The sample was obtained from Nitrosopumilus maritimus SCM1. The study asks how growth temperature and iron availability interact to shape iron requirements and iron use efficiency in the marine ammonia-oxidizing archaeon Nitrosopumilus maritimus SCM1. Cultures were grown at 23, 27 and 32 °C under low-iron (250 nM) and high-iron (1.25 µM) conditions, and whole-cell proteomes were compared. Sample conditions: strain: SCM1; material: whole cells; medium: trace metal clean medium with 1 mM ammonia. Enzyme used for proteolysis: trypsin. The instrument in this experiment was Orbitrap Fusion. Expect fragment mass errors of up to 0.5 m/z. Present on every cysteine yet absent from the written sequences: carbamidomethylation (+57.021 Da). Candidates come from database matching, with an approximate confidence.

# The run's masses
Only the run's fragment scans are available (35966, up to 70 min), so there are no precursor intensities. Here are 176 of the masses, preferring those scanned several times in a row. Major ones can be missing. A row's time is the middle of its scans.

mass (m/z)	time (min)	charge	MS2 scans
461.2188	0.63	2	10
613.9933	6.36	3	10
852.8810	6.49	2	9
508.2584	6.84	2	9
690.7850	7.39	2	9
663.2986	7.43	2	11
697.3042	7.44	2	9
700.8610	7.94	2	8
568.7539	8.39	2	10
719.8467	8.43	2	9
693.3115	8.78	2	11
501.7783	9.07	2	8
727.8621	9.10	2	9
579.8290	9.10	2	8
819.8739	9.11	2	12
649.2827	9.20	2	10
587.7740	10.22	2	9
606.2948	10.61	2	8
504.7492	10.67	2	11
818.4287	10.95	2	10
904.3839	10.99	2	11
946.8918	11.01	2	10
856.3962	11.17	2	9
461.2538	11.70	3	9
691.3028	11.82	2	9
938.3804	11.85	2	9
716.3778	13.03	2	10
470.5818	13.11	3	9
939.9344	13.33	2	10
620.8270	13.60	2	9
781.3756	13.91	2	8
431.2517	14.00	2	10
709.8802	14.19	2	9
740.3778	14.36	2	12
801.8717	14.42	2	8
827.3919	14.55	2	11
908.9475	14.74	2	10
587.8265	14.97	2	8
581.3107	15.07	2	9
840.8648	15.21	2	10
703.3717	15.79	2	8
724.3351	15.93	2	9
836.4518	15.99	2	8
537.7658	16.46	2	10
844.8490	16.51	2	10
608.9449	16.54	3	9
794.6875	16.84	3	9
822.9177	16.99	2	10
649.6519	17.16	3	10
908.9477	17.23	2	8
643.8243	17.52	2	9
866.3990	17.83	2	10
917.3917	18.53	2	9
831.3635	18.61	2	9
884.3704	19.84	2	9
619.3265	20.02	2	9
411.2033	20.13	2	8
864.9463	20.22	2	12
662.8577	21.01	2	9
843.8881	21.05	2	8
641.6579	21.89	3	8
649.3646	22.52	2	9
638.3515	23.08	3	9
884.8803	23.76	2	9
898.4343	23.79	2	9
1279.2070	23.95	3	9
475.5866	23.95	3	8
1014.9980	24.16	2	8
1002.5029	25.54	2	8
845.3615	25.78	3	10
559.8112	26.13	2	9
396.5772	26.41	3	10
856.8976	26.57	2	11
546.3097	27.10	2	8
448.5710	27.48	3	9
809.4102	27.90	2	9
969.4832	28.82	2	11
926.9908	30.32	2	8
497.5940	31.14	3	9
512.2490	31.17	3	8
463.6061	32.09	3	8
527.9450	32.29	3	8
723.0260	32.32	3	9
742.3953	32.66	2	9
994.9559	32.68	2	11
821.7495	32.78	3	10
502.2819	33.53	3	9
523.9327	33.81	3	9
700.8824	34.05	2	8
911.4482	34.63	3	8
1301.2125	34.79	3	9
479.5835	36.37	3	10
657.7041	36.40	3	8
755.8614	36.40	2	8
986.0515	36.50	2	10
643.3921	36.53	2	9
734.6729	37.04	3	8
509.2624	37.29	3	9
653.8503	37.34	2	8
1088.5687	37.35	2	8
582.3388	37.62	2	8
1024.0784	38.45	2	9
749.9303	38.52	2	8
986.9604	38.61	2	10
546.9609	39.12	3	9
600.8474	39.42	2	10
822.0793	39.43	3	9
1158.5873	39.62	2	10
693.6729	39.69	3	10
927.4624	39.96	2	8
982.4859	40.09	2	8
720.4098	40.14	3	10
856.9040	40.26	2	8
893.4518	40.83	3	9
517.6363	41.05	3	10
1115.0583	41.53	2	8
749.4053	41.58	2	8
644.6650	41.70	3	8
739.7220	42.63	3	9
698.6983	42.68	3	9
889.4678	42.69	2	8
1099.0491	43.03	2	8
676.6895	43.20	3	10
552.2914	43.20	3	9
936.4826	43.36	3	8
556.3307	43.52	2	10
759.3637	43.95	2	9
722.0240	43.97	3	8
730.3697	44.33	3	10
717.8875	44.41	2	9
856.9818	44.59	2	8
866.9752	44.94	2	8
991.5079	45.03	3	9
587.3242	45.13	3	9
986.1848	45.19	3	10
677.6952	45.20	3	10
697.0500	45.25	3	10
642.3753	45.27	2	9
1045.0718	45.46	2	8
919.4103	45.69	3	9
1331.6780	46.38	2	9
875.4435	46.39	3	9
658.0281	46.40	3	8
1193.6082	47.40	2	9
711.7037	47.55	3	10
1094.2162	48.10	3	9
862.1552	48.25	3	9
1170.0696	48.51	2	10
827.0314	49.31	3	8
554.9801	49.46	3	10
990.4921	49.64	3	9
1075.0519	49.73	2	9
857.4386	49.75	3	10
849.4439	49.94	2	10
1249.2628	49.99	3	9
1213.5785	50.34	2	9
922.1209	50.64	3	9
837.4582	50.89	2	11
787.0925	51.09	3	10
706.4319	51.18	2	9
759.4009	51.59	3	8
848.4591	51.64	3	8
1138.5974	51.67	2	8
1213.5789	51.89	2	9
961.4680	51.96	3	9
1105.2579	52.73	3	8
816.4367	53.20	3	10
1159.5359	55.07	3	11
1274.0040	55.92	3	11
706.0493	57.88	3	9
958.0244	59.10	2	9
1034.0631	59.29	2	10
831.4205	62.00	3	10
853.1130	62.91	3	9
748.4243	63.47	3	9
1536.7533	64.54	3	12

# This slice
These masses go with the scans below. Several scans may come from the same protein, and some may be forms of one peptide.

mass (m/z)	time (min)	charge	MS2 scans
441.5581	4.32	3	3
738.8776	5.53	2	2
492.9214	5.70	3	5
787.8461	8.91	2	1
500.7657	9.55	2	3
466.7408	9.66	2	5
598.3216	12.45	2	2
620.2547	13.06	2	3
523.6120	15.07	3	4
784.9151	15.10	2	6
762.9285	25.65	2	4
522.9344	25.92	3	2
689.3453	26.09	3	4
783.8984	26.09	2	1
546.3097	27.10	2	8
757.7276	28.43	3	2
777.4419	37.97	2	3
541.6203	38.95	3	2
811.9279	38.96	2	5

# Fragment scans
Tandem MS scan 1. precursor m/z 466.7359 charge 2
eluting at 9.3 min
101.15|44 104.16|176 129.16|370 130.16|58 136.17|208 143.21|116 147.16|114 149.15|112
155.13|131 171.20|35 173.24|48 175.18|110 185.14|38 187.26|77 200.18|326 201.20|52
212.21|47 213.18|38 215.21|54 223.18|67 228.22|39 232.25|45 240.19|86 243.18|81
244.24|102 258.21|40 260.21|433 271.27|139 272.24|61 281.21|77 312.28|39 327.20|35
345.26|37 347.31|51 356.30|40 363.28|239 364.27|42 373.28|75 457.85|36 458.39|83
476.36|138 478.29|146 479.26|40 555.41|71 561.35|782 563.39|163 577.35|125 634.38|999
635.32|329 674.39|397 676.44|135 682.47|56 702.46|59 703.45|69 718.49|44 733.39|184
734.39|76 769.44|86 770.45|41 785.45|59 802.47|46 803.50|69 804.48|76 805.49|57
Peaks accounted for:
* 175.18 = y1
* 232.25 = y2
* 363.28 = y3
* 478.29 = y4
* 577.35 = y5
* 634.38 = y6
* 733.39 = y7
* 804.48 = y8
* 129.16 = b2
* 200.18 = b3
* 356.30 = b5
* 215.21 = y2-NH3
* 345.26 = y3-H2O
* 281.21 = b4-H2O
* 101.15 = a2
* 271.27 = a4
* 457.85 = precursor-H2O 2+
* 104.16 = imm(M)
* 364.27 = y3 13C
* 479.26 = y4 13C
* 635.32 = y6 13C
* 734.39 = y7 13C
Candidate: AGAVGVDMGR (prob. 99%)
Protein: Fructose-bisphosphate aldolase (Nmar_1078, A9A4J6)

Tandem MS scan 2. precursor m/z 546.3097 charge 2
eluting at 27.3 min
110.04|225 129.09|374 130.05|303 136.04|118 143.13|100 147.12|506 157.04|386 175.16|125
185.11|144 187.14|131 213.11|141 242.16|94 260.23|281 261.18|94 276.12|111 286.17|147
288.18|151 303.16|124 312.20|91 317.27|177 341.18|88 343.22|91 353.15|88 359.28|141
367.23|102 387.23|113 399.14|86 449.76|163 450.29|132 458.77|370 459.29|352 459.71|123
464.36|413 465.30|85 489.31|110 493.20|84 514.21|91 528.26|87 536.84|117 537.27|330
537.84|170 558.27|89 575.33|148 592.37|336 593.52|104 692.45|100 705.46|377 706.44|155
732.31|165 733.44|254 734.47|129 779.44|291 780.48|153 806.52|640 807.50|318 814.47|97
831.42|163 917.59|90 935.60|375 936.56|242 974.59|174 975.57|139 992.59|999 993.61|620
Peaks accounted for:
* 147.12 = y1
* 260.23 = y2
* 317.27 = y3
* 464.36 = y4
* 592.37 = y5
* 705.46 = y6
* 806.52 = y7
* 935.60 = y8
* 992.59 = y9
* 157.04 = b2
* 286.17 = b3
* 387.23 = b4
* 242.16 = y2-H2O
* 575.33 = y5-NH3
* 974.59 = y9-H2O
* 814.47 = b8-H2O
* 129.09 = a2
* 359.28 = a4
* 917.59 = y8-H2O or a9
* 537.27 = precursor-H2O 2+
* 465.30 = y4 13C
* 593.52 = y5 13C
* 706.44 = y6 13C
* 807.50 = y7 13C
* 936.56 = y8 13C
* 993.61 = y9 13C
Candidate: VGETLQFGLK (prob. 99%)
Protein: Large ribosomal subunit protein uL2 (rpl2, A9A141)

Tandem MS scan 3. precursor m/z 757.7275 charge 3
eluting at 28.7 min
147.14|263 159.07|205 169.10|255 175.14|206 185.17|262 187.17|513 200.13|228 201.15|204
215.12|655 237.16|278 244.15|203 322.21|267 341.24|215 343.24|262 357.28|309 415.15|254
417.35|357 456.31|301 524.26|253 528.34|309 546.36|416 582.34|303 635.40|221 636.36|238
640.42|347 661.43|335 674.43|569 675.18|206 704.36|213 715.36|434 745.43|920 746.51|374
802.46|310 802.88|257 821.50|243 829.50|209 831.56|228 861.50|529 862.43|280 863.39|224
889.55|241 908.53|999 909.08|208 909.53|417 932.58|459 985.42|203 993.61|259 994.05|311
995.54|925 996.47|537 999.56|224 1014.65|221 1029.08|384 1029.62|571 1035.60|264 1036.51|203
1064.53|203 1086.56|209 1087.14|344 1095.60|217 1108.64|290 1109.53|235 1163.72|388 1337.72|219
Peaks accounted for:
* 147.14 = y1
* 417.35 = y4
* 546.36 = y5
* 674.43 = y6
* 745.43 = y7
* 908.53 = y8
* 995.54 = y9
* 1108.64 = y10
* 1337.72 = y12
* 802.46 = y14 2+
* 993.61 = y18 2+
* 1029.08 = y19 2+
* 1086.56 = y20 2+
* 215.12 = b2
* 343.24 = b4
* 456.31 = b5
* 1035.60 = b10
* 1163.72 = b11
* 582.34 = b11 2+
* 187.17 = a2
* 746.51 = y7 13C
* 996.47 = y9 13C
* 1036.51 = b10 13C
* 1109.53 = y10 13C
Candidate: VDAGLVIHETQLSYAQEGNVK (prob. 99%)
Protein: 1,4-dihydroxy-6-naphtoate synthase (mqnD, A9A4F3)

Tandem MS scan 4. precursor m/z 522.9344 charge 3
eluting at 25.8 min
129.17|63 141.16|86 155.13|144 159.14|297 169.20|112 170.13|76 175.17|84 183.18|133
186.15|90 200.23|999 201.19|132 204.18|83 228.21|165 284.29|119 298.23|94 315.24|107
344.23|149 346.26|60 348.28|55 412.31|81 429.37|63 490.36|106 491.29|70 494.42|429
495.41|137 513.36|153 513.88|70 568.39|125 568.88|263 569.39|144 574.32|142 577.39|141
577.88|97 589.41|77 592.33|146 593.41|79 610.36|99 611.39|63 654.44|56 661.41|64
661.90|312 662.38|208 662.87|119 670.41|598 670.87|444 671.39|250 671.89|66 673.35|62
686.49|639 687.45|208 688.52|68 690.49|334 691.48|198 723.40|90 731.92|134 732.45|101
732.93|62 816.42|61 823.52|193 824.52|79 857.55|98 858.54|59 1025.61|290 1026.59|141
Peaks accounted for:
* 175.17 = y1
* 490.36 = y4
* 589.41 = y5
* 686.49 = y6
* 823.52 = y7
* 412.31 = y7 2+
* 1025.61 = y9
* 513.36 = y9 2+
* 577.39 = y10 2+
* 670.41 = y11 2+
* 228.21 = b2
* 661.41 = y11-H2O 2+
* 200.23 = a2
* 159.14 = imm(W)
* 687.45 = y6 13C
* 824.52 = y7 13C
* 1026.59 = y9 13C
Candidate: NIWQSDHPVAMIR (prob. 99%)
Protein: Fructose-bisphosphate aldolase (Nmar_1078, A9A4J6)

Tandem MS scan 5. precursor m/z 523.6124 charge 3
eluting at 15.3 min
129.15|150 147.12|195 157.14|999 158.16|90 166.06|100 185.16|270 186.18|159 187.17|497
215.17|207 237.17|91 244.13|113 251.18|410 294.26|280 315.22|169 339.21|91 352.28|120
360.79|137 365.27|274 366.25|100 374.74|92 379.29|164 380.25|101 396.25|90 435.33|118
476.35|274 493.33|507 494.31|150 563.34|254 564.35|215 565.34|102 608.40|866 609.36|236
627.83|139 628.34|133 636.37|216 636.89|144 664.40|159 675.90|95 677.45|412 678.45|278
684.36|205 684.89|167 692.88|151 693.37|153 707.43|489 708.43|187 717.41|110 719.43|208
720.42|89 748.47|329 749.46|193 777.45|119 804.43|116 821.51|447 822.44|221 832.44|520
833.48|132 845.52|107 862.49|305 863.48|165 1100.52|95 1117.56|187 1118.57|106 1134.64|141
Peaks accounted for:
* 147.12 = y1
* 294.26 = y2
* 365.27 = y3
* 493.33 = y4
* 608.40 = y5
* 707.43 = y6
* 821.51 = y7
* 1134.64 = y10
* 636.37 = y11 2+
* 692.88 = y12 2+
* 185.16 = b2
* 435.33 = b4
* 563.34 = b5
* 677.45 = b6
* 339.21 = b6 2+
* 748.47 = b7
* 374.74 = b7 2+
* 862.49 = b8
* 129.15 = y1-H2O
* 476.35 = y4-NH3
* 804.43 = y7-NH3
* 1117.56 = y10-NH3
* 157.14 = a2
* 494.31 = y4 13C
* 609.36 = y5 13C
* 708.43 = y6 13C
* 822.44 = y7 13C
* 863.48 = b8 13C
* 1118.57 = y10-NH3 13C
Candidate: AIIHQNANVDQAFK (prob. 99%)
Protein: Fructose-bisphosphate aldolase (Nmar_1078, A9A4J6)

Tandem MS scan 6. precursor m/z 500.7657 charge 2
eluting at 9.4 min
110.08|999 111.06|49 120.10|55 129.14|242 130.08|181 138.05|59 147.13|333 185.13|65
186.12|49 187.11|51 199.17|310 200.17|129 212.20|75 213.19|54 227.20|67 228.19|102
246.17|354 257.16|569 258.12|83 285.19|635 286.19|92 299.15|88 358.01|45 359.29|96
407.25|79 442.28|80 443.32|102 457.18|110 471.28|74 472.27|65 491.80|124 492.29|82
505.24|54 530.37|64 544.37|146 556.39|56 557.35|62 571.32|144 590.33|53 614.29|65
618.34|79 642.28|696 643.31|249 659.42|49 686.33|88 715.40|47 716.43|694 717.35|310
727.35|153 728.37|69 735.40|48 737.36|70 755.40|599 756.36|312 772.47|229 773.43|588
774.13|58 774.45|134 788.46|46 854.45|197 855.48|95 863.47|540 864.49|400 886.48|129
Peaks accounted for:
* 147.13 = y1
* 246.17 = y2
* 359.29 = y3
* 544.37 = y6
* 659.42 = y7
* 716.43 = y8
* 863.47 = y9
* 285.19 = b2
* 457.18 = b4
* 571.32 = b6
* 642.28 = b7
* 755.40 = b8
* 854.45 = b9
* 129.14 = y1-H2O
* 228.19 = y2-H2O
* 737.36 = b8-H2O
* 257.16 = a2
* 614.29 = a7
* 727.35 = a8
* 491.80 = precursor-H2O 2+
* 120.10 = imm(F)
* 643.31 = b7 13C
* 717.35 = y8 13C
* 756.36 = b8 13C
* 855.48 = b9 13C
Candidate: HFGDGGAIVK (prob. 99%)
Protein: Large ribosomal subunit protein uL2 (rpl2, A9A141)

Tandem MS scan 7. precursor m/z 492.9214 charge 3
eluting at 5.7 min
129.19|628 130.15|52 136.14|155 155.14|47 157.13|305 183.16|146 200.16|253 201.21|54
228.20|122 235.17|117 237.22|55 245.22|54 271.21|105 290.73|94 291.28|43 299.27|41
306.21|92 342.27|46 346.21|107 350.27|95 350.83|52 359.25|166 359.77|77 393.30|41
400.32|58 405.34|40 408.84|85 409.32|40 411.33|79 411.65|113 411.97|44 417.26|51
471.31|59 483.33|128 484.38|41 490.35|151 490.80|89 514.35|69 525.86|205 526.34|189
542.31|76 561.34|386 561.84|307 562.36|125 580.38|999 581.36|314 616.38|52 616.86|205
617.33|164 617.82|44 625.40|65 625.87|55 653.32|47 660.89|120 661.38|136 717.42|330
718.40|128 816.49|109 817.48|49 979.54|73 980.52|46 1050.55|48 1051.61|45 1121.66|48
Peaks accounted for:
* 346.21 = y4
* 483.33 = y5
* 580.38 = y6
* 290.73 = y6 2+
* 717.42 = y7
* 359.25 = y7 2+
* 816.49 = y8
* 408.84 = y8 2+
* 979.54 = y9
* 490.35 = y9 2+
* 1050.55 = y10
* 525.86 = y10 2+
* 1121.66 = y11
* 561.34 = y11 2+
* 625.40 = y12 2+
* 660.89 = y13 2+
* 157.13 = b2
* 228.20 = b3
* 661.38 = b7
* 271.21 = y3-H2O
* 129.19 = a2
* 200.16 = a3
* 136.14 = imm(Y)
* 484.38 = y5 13C
* 581.36 = y6 13C
* 718.40 = y7 13C
* 817.48 = y8 13C
* 980.52 = y9 13C
Candidate: GVAQAAYVHPHGGGR (prob. 99%)
Protein: Large ribosomal subunit protein uL2 (rpl2, A9A141)

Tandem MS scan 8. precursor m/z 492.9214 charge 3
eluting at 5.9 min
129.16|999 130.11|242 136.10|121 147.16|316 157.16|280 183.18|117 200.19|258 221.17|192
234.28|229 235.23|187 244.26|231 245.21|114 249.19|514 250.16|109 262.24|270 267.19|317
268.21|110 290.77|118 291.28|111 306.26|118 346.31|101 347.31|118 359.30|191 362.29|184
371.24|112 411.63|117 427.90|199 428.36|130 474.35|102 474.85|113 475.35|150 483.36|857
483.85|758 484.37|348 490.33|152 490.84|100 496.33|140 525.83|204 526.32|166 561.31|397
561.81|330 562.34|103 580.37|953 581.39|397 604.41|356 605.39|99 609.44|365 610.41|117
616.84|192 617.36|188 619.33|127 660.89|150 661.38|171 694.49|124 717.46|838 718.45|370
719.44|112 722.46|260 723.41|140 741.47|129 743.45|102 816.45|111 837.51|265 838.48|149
The same precursor as scan 7 and at about the same time. The peaks in common include scan 7's y6, y7, y7 2+, y8, y9 2+, y10 2+, y11 2+ and y13 2+.
Peaks accounted for:
* 346.31 = y4
* 483.36 = y5
* 580.37 = y6
* 717.46 = y7
* 359.30 = y7 2+
* 816.45 = y8
* 490.33 = y9 2+
* 525.83 = y10 2+
* 561.31 = y11 2+
* 660.89 = y13 2+
* 157.16 = b2
* 661.38 = b7
* 129.16 = a2
* 200.19 = a3
* 136.10 = imm(Y)
* 581.39 = y6 13C
* 718.45 = y7 13C
Candidate: GVAQAAYVHPHGGGR (prob. 99%)
Protein: Large ribosomal subunit protein uL2 (rpl2, A9A141)

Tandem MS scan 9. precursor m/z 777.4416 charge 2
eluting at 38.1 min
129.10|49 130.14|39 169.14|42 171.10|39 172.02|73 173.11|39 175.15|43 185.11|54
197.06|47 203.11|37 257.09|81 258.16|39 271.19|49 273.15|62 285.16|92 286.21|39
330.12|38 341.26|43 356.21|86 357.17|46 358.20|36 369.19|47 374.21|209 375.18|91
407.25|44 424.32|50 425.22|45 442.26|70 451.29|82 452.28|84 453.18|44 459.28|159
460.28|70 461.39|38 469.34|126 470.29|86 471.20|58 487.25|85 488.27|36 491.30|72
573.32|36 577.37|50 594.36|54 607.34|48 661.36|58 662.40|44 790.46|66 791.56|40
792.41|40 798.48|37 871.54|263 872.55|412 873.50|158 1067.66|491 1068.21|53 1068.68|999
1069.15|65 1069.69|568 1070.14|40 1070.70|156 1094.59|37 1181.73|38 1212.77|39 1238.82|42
Peaks accounted for:
* 491.30 = y4
* 661.36 = y6
* 871.54 = y8
* 1067.66 = y10
* 203.11 = b2
* 374.21 = b4
* 487.25 = b5
* 129.10 = y1-H2O
* 185.11 = b2-H2O
* 356.21 = b4-H2O
* 469.34 = b5-H2O
* 175.15 = a2
* 459.28 = a5
* 488.27 = b5 13C
Candidate: TTNGLPVPLGINVMK (prob. 90%)
Protein: 1,4-dihydroxy-6-naphtoate synthase (mqnD, A9A4F3)

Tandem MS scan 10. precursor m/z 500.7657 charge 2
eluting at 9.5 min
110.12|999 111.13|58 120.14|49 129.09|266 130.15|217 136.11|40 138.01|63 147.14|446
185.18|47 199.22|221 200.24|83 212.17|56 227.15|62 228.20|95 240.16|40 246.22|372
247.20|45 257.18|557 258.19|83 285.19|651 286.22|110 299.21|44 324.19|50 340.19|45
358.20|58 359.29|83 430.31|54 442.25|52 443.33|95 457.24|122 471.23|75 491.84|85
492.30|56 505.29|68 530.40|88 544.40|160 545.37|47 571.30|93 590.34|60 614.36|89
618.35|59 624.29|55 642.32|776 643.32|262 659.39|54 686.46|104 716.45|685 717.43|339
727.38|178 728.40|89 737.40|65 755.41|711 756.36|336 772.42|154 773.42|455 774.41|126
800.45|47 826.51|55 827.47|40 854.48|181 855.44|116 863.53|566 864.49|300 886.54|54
The same precursor as scan 6 and at about the same time. Shared peaks include that scan's b9, y1, y2, y3, y6, y7, y8 and y9.
Peaks accounted for:
* 147.14 = y1
* 246.22 = y2
* 359.29 = y3
* 430.31 = y4
* 544.40 = y6
* 659.39 = y7
* 716.45 = y8
* 863.53 = y9
* 285.19 = b2
* 457.24 = b4
* 571.30 = b6
* 642.32 = b7
* 755.41 = b8
* 854.48 = b9
* 129.09 = y1-H2O
* 228.20 = y2-H2O
* 324.19 = b3-H2O
* 624.29 = b7-H2O
* 737.40 = b8-H2O
* 257.18 = a2
* 614.36 = a7
* 727.38 = a8
* 826.51 = a9
* 491.84 = precursor-H2O 2+
* 120.14 = imm(F)
* 545.37 = y6 13C
* 643.32 = b7 13C
* 717.43 = y8 13C
* 756.36 = b8 13C
* 855.44 = b9 13C
* 864.49 = y9 13C
Candidate: HFGDGGAIVK (prob. 99%)
Protein: Large ribosomal subunit protein uL2 (rpl2, A9A141)

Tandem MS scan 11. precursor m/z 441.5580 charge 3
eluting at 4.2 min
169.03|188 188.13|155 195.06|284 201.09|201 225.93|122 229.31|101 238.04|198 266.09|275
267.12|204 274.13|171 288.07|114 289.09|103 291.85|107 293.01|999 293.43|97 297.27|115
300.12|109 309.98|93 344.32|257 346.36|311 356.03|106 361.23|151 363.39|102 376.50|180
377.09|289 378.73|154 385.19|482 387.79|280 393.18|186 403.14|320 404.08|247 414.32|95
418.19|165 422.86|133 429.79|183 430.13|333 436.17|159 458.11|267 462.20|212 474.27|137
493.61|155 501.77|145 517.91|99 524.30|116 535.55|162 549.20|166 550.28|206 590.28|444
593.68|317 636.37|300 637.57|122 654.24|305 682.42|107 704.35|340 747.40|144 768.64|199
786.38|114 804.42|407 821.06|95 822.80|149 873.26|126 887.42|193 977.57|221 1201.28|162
Peaks accounted for:
* 361.23 = y3
* 462.20 = y4
* 549.20 = y5
* 636.37 = y6
* 593.68 = y11 2+
* 266.09 = b2
* 403.14 = b3
* 344.32 = b6 2+
* 387.79 = b7 2+
* 288.07 = b8 3+
* 385.19 = b3-H2O
* 378.73 = b7-H2O 2+
* 238.04 = a2
* 474.27 = a4
Candidate: HQHVGQSSTVSR (prob. 99%)
Protein: Large ribosomal subunit protein uL2 (rpl2, A9A141)

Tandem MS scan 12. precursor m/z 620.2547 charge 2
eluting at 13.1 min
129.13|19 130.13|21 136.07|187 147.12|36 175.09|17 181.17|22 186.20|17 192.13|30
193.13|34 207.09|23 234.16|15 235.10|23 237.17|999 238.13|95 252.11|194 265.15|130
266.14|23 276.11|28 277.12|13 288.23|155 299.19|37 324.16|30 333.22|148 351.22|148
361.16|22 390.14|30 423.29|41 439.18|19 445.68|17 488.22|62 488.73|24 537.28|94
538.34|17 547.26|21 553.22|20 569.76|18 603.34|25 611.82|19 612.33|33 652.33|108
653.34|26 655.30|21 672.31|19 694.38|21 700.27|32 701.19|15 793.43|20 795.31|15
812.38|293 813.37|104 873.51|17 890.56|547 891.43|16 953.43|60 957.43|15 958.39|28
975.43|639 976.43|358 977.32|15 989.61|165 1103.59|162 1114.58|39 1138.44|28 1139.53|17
Peaks accounted for:
* 147.12 = y1
* 276.11 = y2
* 423.29 = y3
* 537.28 = y4
* 652.33 = y5
* 812.38 = y6
* 975.43 = y7
* 488.22 = y7 2+
* 1138.44 = y8
* 265.15 = b2
* 130.13 = y1-NH3
* 957.43 = y7-H2O
* 958.39 = y7-NH3
* 237.17 = a2
* 136.07 = imm(Y)
* 538.34 = y4 13C
* 653.34 = y5 13C
* 813.37 = y6 13C
* 976.43 = y7 13C
* 1139.53 = y8 13C
Candidate: TYYCDNFEK (prob. 99%)
Protein: Fructose-bisphosphate aldolase (Nmar_1078, A9A4J6)

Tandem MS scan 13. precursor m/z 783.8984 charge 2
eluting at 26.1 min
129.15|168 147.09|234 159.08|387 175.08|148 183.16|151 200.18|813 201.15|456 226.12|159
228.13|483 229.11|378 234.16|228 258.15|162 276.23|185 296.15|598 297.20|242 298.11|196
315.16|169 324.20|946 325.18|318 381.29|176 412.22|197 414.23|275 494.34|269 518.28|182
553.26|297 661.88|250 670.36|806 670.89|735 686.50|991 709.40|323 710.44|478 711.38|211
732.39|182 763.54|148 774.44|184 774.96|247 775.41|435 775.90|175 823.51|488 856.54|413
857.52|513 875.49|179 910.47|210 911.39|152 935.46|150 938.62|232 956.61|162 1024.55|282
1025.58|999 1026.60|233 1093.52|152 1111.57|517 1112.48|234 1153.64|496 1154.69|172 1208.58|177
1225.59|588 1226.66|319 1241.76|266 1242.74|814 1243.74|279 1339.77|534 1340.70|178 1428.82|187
Same neutral mass as scan 4, in a different charge state and at about the same time. The peaks in common include that scan's b2, y1, y6, y7, y7 2+, y9 and y11 2+.
Peaks accounted for:
* 175.08 = y1
* 686.50 = y6
* 823.51 = y7
* 412.22 = y7 2+
* 938.62 = y8
* 1025.58 = y9
* 1153.64 = y10
* 1339.77 = y11
* 670.36 = y11 2+
* 228.13 = b2
* 414.23 = b3
* 200.18 = a2
* 774.96 = precursor-H2O 2+
* 159.08 = imm(W)
* 1026.60 = y9 13C
* 1154.69 = y10 13C
* 1340.70 = y11 13C
Candidate: NIWQSDHPVAMIR (prob. 99%)
Protein: Fructose-bisphosphate aldolase (Nmar_1078, A9A4J6)

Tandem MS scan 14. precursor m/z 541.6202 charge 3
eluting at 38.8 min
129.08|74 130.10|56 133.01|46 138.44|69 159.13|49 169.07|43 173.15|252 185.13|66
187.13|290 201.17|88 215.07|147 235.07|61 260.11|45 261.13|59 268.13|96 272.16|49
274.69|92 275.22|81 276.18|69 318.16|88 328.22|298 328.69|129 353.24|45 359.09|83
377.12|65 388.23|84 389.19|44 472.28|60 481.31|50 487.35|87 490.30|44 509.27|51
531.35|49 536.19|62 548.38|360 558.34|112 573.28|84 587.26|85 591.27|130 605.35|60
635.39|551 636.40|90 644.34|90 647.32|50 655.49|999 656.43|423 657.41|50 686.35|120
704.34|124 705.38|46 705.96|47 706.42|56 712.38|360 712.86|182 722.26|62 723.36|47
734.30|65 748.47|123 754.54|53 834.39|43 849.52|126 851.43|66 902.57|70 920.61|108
Peaks accounted for:
* 275.22 = y3
* 388.23 = y4
* 487.35 = y5
* 558.34 = y6
* 655.49 = y7
* 328.22 = y7 2+
* 754.54 = y8
* 536.19 = b5
* 635.39 = b6
* 722.26 = b7
* 201.17 = y2-NH3
* 704.34 = b7-H2O
* 636.40 = b6 13C
* 656.43 = y7 13C
* 705.38 = b7-H2O 13C
Candidate: FEDGSVSFVPAVLGAK (prob. 99%)
Protein: Large ribosomal subunit protein uL2 (rpl2, A9A141)

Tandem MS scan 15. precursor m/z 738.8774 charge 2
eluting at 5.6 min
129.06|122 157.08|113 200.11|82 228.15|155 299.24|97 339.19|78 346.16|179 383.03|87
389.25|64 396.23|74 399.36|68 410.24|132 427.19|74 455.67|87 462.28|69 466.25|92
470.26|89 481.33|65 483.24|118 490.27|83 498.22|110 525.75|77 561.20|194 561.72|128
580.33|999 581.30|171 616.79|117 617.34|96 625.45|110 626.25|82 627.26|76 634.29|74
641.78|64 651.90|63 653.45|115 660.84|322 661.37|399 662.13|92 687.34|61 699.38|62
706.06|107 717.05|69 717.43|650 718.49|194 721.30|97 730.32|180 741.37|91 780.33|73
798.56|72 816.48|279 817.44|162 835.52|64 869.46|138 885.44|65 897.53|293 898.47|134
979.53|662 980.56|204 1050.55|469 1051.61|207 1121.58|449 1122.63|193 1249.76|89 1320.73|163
Same neutral mass as scan 7, at another charge and at about the same time. Recurring here: scan 7's y8, y9, y9 2+, y10, y10 2+, y11, y12 2+ and y13 2+.
Peaks accounted for:
* 346.16 = y4
* 483.24 = y5
* 580.33 = y6
* 717.43 = y7
* 816.48 = y8
* 979.53 = y9
* 490.27 = y9 2+
* 1050.55 = y10
* 525.75 = y10 2+
* 1121.58 = y11
* 1249.76 = y12
* 625.45 = y12 2+
* 1320.73 = y13
* 660.84 = y13 2+
* 157.08 = b2
* 228.15 = b3
* 427.19 = b5
* 498.22 = b6
* 661.37 = b7
* 897.53 = b9
* 466.25 = y5-NH3
* 699.38 = y7-H2O
* 339.19 = b4-NH3
* 410.24 = b5-NH3
* 481.33 = b6-NH3
* 129.06 = a2
* 200.11 = a3
* 399.36 = a5
* 470.26 = a6
* 869.46 = a9
* 581.30 = y6 13C
* 718.49 = y7 13C
* 817.44 = y8 13C
* 898.47 = b9 13C
* 980.56 = y9 13C
* 1051.61 = y10 13C
* 1122.63 = y11 13C
Candidate: GVAQAAYVHPHGGGR (prob. 99%)
Protein: Large ribosomal subunit protein uL2 (rpl2, A9A141)

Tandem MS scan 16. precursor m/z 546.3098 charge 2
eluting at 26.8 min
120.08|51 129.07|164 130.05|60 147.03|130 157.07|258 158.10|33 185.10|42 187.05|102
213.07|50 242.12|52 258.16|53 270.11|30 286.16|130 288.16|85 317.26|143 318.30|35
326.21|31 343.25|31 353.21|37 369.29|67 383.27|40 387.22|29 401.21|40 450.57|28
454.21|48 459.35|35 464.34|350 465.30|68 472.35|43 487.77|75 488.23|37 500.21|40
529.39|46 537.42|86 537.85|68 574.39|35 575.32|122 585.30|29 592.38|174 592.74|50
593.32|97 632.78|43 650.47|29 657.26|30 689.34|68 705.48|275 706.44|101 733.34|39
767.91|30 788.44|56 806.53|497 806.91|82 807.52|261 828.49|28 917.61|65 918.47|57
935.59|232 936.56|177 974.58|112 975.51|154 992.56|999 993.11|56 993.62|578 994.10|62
Same precursor as scan 2. The peaks in common include scan 2's y1, y3, y4, y5, y6, y7, y8 and y9.
Peaks accounted for:
* 147.03 = y1
* 317.26 = y3
* 464.34 = y4
* 592.38 = y5
* 705.48 = y6
* 353.21 = y6 2+
* 806.53 = y7
* 935.59 = y8
* 992.56 = y9
* 157.07 = b2
* 286.16 = b3
* 387.22 = b4
* 500.21 = b5
* 242.12 = y2-H2O
* 574.39 = y5-H2O
* 575.32 = y5-NH3
* 788.44 = y7-H2O
* 974.58 = y9-H2O
* 975.51 = y9-NH3
* 369.29 = b4-H2O
* 258.16 = a3
* 472.35 = a5
* 129.07 = a2 or y1-H2O
* 537.42 = precursor-H2O 2+
* 120.08 = imm(F)
* 465.30 = y4 13C
* 706.44 = y6 13C
* 936.56 = y8 13C
Candidate: VGETLQFGLK (prob. 99%)
Protein: Large ribosomal subunit protein uL2 (rpl2, A9A141)

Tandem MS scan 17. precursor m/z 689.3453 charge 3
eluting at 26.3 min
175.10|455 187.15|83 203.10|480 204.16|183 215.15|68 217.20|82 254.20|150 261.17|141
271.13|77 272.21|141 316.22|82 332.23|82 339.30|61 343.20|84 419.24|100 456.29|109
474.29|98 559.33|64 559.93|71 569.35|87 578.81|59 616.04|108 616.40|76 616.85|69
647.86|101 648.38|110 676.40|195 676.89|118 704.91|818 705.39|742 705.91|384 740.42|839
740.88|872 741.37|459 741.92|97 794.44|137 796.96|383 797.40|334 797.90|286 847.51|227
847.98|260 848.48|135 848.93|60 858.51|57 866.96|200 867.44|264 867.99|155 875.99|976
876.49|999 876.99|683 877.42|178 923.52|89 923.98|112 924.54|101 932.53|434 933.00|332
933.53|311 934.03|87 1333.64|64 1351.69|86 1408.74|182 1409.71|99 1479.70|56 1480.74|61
Peaks accounted for:
* 261.17 = y3
* 332.23 = y4
* 419.24 = y5
* 794.44 = y8
* 647.86 = y13 2+
* 1351.69 = y14
* 1408.74 = y15
* 704.91 = y15 2+
* 1479.70 = y16
* 740.42 = y16 2+
* 796.96 = y17 2+
* 847.51 = y18 2+
* 875.99 = y19 2+
* 203.10 = b2
* 316.22 = b3
* 474.29 = b5
* 1333.64 = y14-H2O
* 866.96 = y19-H2O 2+
* 456.29 = b5-H2O
* 569.35 = b6-H2O
* 175.10 = a2
* 187.15 = y2-NH3 or b4 2+
* 676.40 = y14 2+ or b15-H2O 2+
* 1409.71 = y15 13C
* 1480.74 = y16 13C
Candidate: AMIGTLAGGGASERPFMSAGGK (prob. 99%)
Protein: Large ribosomal subunit protein uL2 (rpl2, A9A141)

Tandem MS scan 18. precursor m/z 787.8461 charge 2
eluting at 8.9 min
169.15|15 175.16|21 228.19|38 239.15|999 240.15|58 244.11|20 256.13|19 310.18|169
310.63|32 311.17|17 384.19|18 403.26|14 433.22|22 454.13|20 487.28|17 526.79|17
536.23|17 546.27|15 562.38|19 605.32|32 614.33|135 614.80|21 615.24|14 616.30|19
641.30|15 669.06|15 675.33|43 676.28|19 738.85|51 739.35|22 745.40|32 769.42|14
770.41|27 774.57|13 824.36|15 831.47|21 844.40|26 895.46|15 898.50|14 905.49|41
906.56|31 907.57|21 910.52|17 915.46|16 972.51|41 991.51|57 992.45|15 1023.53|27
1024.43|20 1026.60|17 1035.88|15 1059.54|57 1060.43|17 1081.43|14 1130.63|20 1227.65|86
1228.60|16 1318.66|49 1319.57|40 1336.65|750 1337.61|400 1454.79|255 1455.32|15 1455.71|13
Peaks accounted for: none made
Candidate: not identified

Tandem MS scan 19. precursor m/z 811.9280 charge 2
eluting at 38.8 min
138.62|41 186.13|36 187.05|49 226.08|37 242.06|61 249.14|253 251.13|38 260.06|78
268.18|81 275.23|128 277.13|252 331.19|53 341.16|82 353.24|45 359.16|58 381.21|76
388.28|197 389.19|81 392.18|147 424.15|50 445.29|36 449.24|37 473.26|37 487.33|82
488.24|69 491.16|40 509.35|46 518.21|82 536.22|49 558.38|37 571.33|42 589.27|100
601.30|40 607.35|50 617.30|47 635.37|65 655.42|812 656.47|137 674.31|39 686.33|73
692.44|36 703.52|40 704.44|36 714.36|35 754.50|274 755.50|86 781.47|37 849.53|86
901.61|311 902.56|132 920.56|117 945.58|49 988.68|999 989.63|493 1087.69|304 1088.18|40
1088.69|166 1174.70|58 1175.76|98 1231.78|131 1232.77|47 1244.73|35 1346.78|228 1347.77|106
The same neutral mass as scan 14, at another charge and at about the same time. Recurring here: that scan's b5, b6, y3, y4, y5, y6, y7 and y8.
Peaks accounted for:
* 275.23 = y3
* 388.28 = y4
* 487.33 = y5
* 558.38 = y6
* 655.42 = y7
* 754.50 = y8
* 901.61 = y9
* 988.68 = y10
* 1087.69 = y11
* 1174.70 = y12
* 1231.78 = y13
* 1346.78 = y14
* 277.13 = b2
* 392.18 = b3
* 449.24 = b4
* 536.22 = b5
* 635.37 = b6
* 518.21 = b5-H2O
* 617.30 = b6-H2O
* 249.14 = a2
* 607.35 = a6
* 656.47 = y7 13C
* 755.50 = y8 13C
* 902.56 = y9 13C
* 989.63 = y10 13C
* 1232.77 = y13 13C
* 1347.77 = y14 13C
Candidate: FEDGSVSFVPAVLGAK (prob. 99%)
Protein: Large ribosomal subunit protein uL2 (rpl2, A9A141)

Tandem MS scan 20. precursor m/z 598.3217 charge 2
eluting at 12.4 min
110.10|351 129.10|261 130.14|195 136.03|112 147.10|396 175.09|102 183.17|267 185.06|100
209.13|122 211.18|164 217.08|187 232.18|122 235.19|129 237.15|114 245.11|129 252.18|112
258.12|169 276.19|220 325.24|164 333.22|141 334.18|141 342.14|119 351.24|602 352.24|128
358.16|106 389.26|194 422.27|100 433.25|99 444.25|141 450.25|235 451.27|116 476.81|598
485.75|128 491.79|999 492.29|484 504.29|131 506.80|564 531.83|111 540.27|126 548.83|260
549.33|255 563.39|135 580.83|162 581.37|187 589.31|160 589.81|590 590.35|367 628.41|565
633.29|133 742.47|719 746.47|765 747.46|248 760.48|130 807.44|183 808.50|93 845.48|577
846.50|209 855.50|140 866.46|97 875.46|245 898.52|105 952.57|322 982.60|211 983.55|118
Peaks accounted for:
* 147.10 = y1
* 276.19 = y2
* 389.26 = y3
* 504.29 = y4
* 633.29 = y5
* 746.47 = y6
* 845.48 = y7
* 982.60 = y8
* 491.79 = y8 2+
* 548.83 = y9 2+
* 351.24 = b3
* 450.25 = b4
* 563.39 = b5
* 807.44 = b7
* 129.10 = y1-H2O
* 258.12 = y2-H2O
* 333.22 = b3-H2O
* 433.25 = b4-NH3
* 422.27 = a4
* 589.81 = precursor-H2O 2+
* 110.10 = imm(H)
* 352.24 = b3 13C
* 747.46 = y6 13C
* 808.50 = b7 13C
* 846.50 = y7 13C
* 983.55 = y8 13C
Candidate: VNHVIEDIEK (prob. 99%)
Protein: 1,4-dihydroxy-6-naphtoate synthase (mqnD, A9A4F3)

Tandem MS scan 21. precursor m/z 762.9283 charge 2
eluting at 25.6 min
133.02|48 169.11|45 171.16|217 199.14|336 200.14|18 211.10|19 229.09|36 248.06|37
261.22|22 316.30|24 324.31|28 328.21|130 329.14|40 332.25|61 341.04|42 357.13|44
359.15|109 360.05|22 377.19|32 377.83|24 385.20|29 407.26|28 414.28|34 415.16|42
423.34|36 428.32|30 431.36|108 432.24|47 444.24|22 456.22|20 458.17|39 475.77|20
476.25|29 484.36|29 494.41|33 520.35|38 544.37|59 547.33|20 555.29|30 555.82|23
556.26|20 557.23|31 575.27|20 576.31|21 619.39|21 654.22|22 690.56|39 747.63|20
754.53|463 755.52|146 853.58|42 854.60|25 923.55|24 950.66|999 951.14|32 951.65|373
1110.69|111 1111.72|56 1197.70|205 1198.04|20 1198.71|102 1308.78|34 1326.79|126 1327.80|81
Peaks accounted for:
* 261.22 = y3
* 332.25 = y4
* 431.36 = y5
* 544.37 = y6
* 754.53 = y8
* 377.83 = y8 2+
* 853.58 = y9
* 950.66 = y10
* 1110.69 = y11
* 555.82 = y11 2+
* 1197.70 = y12
* 1326.79 = y13
* 199.14 = b2
* 328.21 = b3
* 415.16 = b4
* 575.27 = b5
* 414.28 = y5-NH3
* 1308.78 = y13-H2O
* 557.23 = b5-H2O
* 171.16 = a2
* 547.33 = a5
* 755.52 = y8 13C
* 854.60 = y9 13C
* 1111.72 = y11 13C
* 1327.80 = y13 13C
Candidate: VVESCPVPIIVAGGK (prob. 99%)
Protein: Fructose-bisphosphate aldolase (Nmar_1078, A9A4J6)

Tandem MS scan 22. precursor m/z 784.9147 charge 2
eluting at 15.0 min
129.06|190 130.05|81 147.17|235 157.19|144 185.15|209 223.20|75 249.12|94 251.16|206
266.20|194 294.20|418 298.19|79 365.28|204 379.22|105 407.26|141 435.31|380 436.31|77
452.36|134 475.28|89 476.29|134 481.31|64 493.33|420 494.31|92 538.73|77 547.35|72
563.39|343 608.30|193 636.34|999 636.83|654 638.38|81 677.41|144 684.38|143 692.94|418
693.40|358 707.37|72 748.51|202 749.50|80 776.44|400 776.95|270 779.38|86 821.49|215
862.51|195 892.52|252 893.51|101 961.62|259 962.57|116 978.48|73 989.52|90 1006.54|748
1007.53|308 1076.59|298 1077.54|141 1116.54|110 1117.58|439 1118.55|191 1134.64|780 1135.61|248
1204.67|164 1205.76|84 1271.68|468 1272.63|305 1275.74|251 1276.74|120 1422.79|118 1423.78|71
Same neutral mass as scan 5, in a different charge state and at about the same time. Recurring here: that scan's y3, y4, y5, y6, y7, y10, y11 2+ and y12 2+.
Peaks accounted for:
* 147.17 = y1
* 294.20 = y2
* 365.28 = y3
* 493.33 = y4
* 608.30 = y5
* 707.37 = y6
* 821.49 = y7
* 892.52 = y8
* 1006.54 = y9
* 1134.64 = y10
* 1271.68 = y11
* 636.34 = y11 2+
* 692.94 = y12 2+
* 185.15 = b2
* 298.19 = b3
* 435.31 = b4
* 563.39 = b5
* 677.41 = b6
* 748.51 = b7
* 862.51 = b8
* 961.62 = b9
* 481.31 = b9 2+
* 1076.59 = b10
* 538.73 = b10 2+
* 1204.67 = b11
* 1275.74 = b12
* 638.38 = b12 2+
* 1422.79 = b13
* 129.06 = y1-H2O
* 475.28 = y4-H2O
* 476.29 = y4-NH3
* 989.52 = y9-NH3
* 1116.54 = y10-H2O
* 1117.58 = y10-NH3
* 157.19 = a2
* 407.26 = a4
* 436.31 = b4 13C
* 494.31 = y4 13C
* 749.50 = b7 13C
* 893.51 = y8 13C
* 962.57 = b9 13C
* 1007.53 = y9 13C
* 1077.54 = b10 13C
* 1118.55 = y10-NH3 13C
* 1135.61 = y10 13C
* 1205.76 = b11 13C
* 1272.63 = y11 13C
* 1276.74 = b12 13C
* 1423.78 = b13 13C
Candidate: AIIHQNANVDQAFK (prob. 99%)
Protein: Fructose-bisphosphate aldolase (Nmar_1078, A9A4J6)

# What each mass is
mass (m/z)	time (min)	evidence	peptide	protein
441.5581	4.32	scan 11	HQHVGQSSTVSR	rpl2
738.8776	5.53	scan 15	GVAQAAYVHPHGGGR	rpl2
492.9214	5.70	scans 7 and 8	GVAQAAYVHPHGGGR	rpl2
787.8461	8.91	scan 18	unknown	-
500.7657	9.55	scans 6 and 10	HFGDGGAIVK	rpl2
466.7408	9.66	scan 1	AGAVGVDMGR	Fructose-bisphosphate aldolase (A9A4J6)
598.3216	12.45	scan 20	VNHVIEDIEK	mqnD
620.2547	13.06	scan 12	TYYCDNFEK	Fructose-bisphosphate aldolase (A9A4J6)
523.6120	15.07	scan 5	AIIHQNANVDQAFK	Fructose-bisphosphate aldolase (A9A4J6)
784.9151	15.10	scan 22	AIIHQNANVDQAFK	Fructose-bisphosphate aldolase (A9A4J6)
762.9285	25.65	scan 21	VVESCPVPIIVAGGK	Fructose-bisphosphate aldolase (A9A4J6)
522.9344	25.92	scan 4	NIWQSDHPVAMIR	Fructose-bisphosphate aldolase (A9A4J6)
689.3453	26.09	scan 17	AMIGTLAGGGASERPFMSAGGK	rpl2
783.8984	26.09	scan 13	NIWQSDHPVAMIR	Fructose-bisphosphate aldolase (A9A4J6)
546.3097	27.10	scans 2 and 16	VGETLQFGLK	rpl2
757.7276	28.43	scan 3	VDAGLVIHETQLSYAQEGNVK	mqnD
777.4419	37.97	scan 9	TTNGLPVPLGINVMK	mqnD
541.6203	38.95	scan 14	FEDGSVSFVPAVLGAK	rpl2
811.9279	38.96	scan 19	FEDGSVSFVPAVLGAK	rpl2

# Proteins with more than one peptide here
- Scans 1, 4, 5, 12, 13, 21 and 22: 5 peptides of Fructose-bisphosphate aldolase (Nmar_1078, A9A4J6). These scans cover residues 174-197, 214-236 and 240-253 of its 331 residues.
- Scans 2, 6, 7, 8, 10, 11, 14, 15, 16, 17 and 19: 6 peptides of Large ribosomal subunit protein uL2 (rpl2, A9A141). These scans cover residues 62-87, 113-122, 156-177 and 193-219 of its 244 residues.
- Scans 3, 9 and 20: 3 peptides of 1,4-dihydroxy-6-naphtoate synthase (mqnD, A9A4F3). These scans cover residues 32-41, 139-159 and 170-184 of its 275 residues.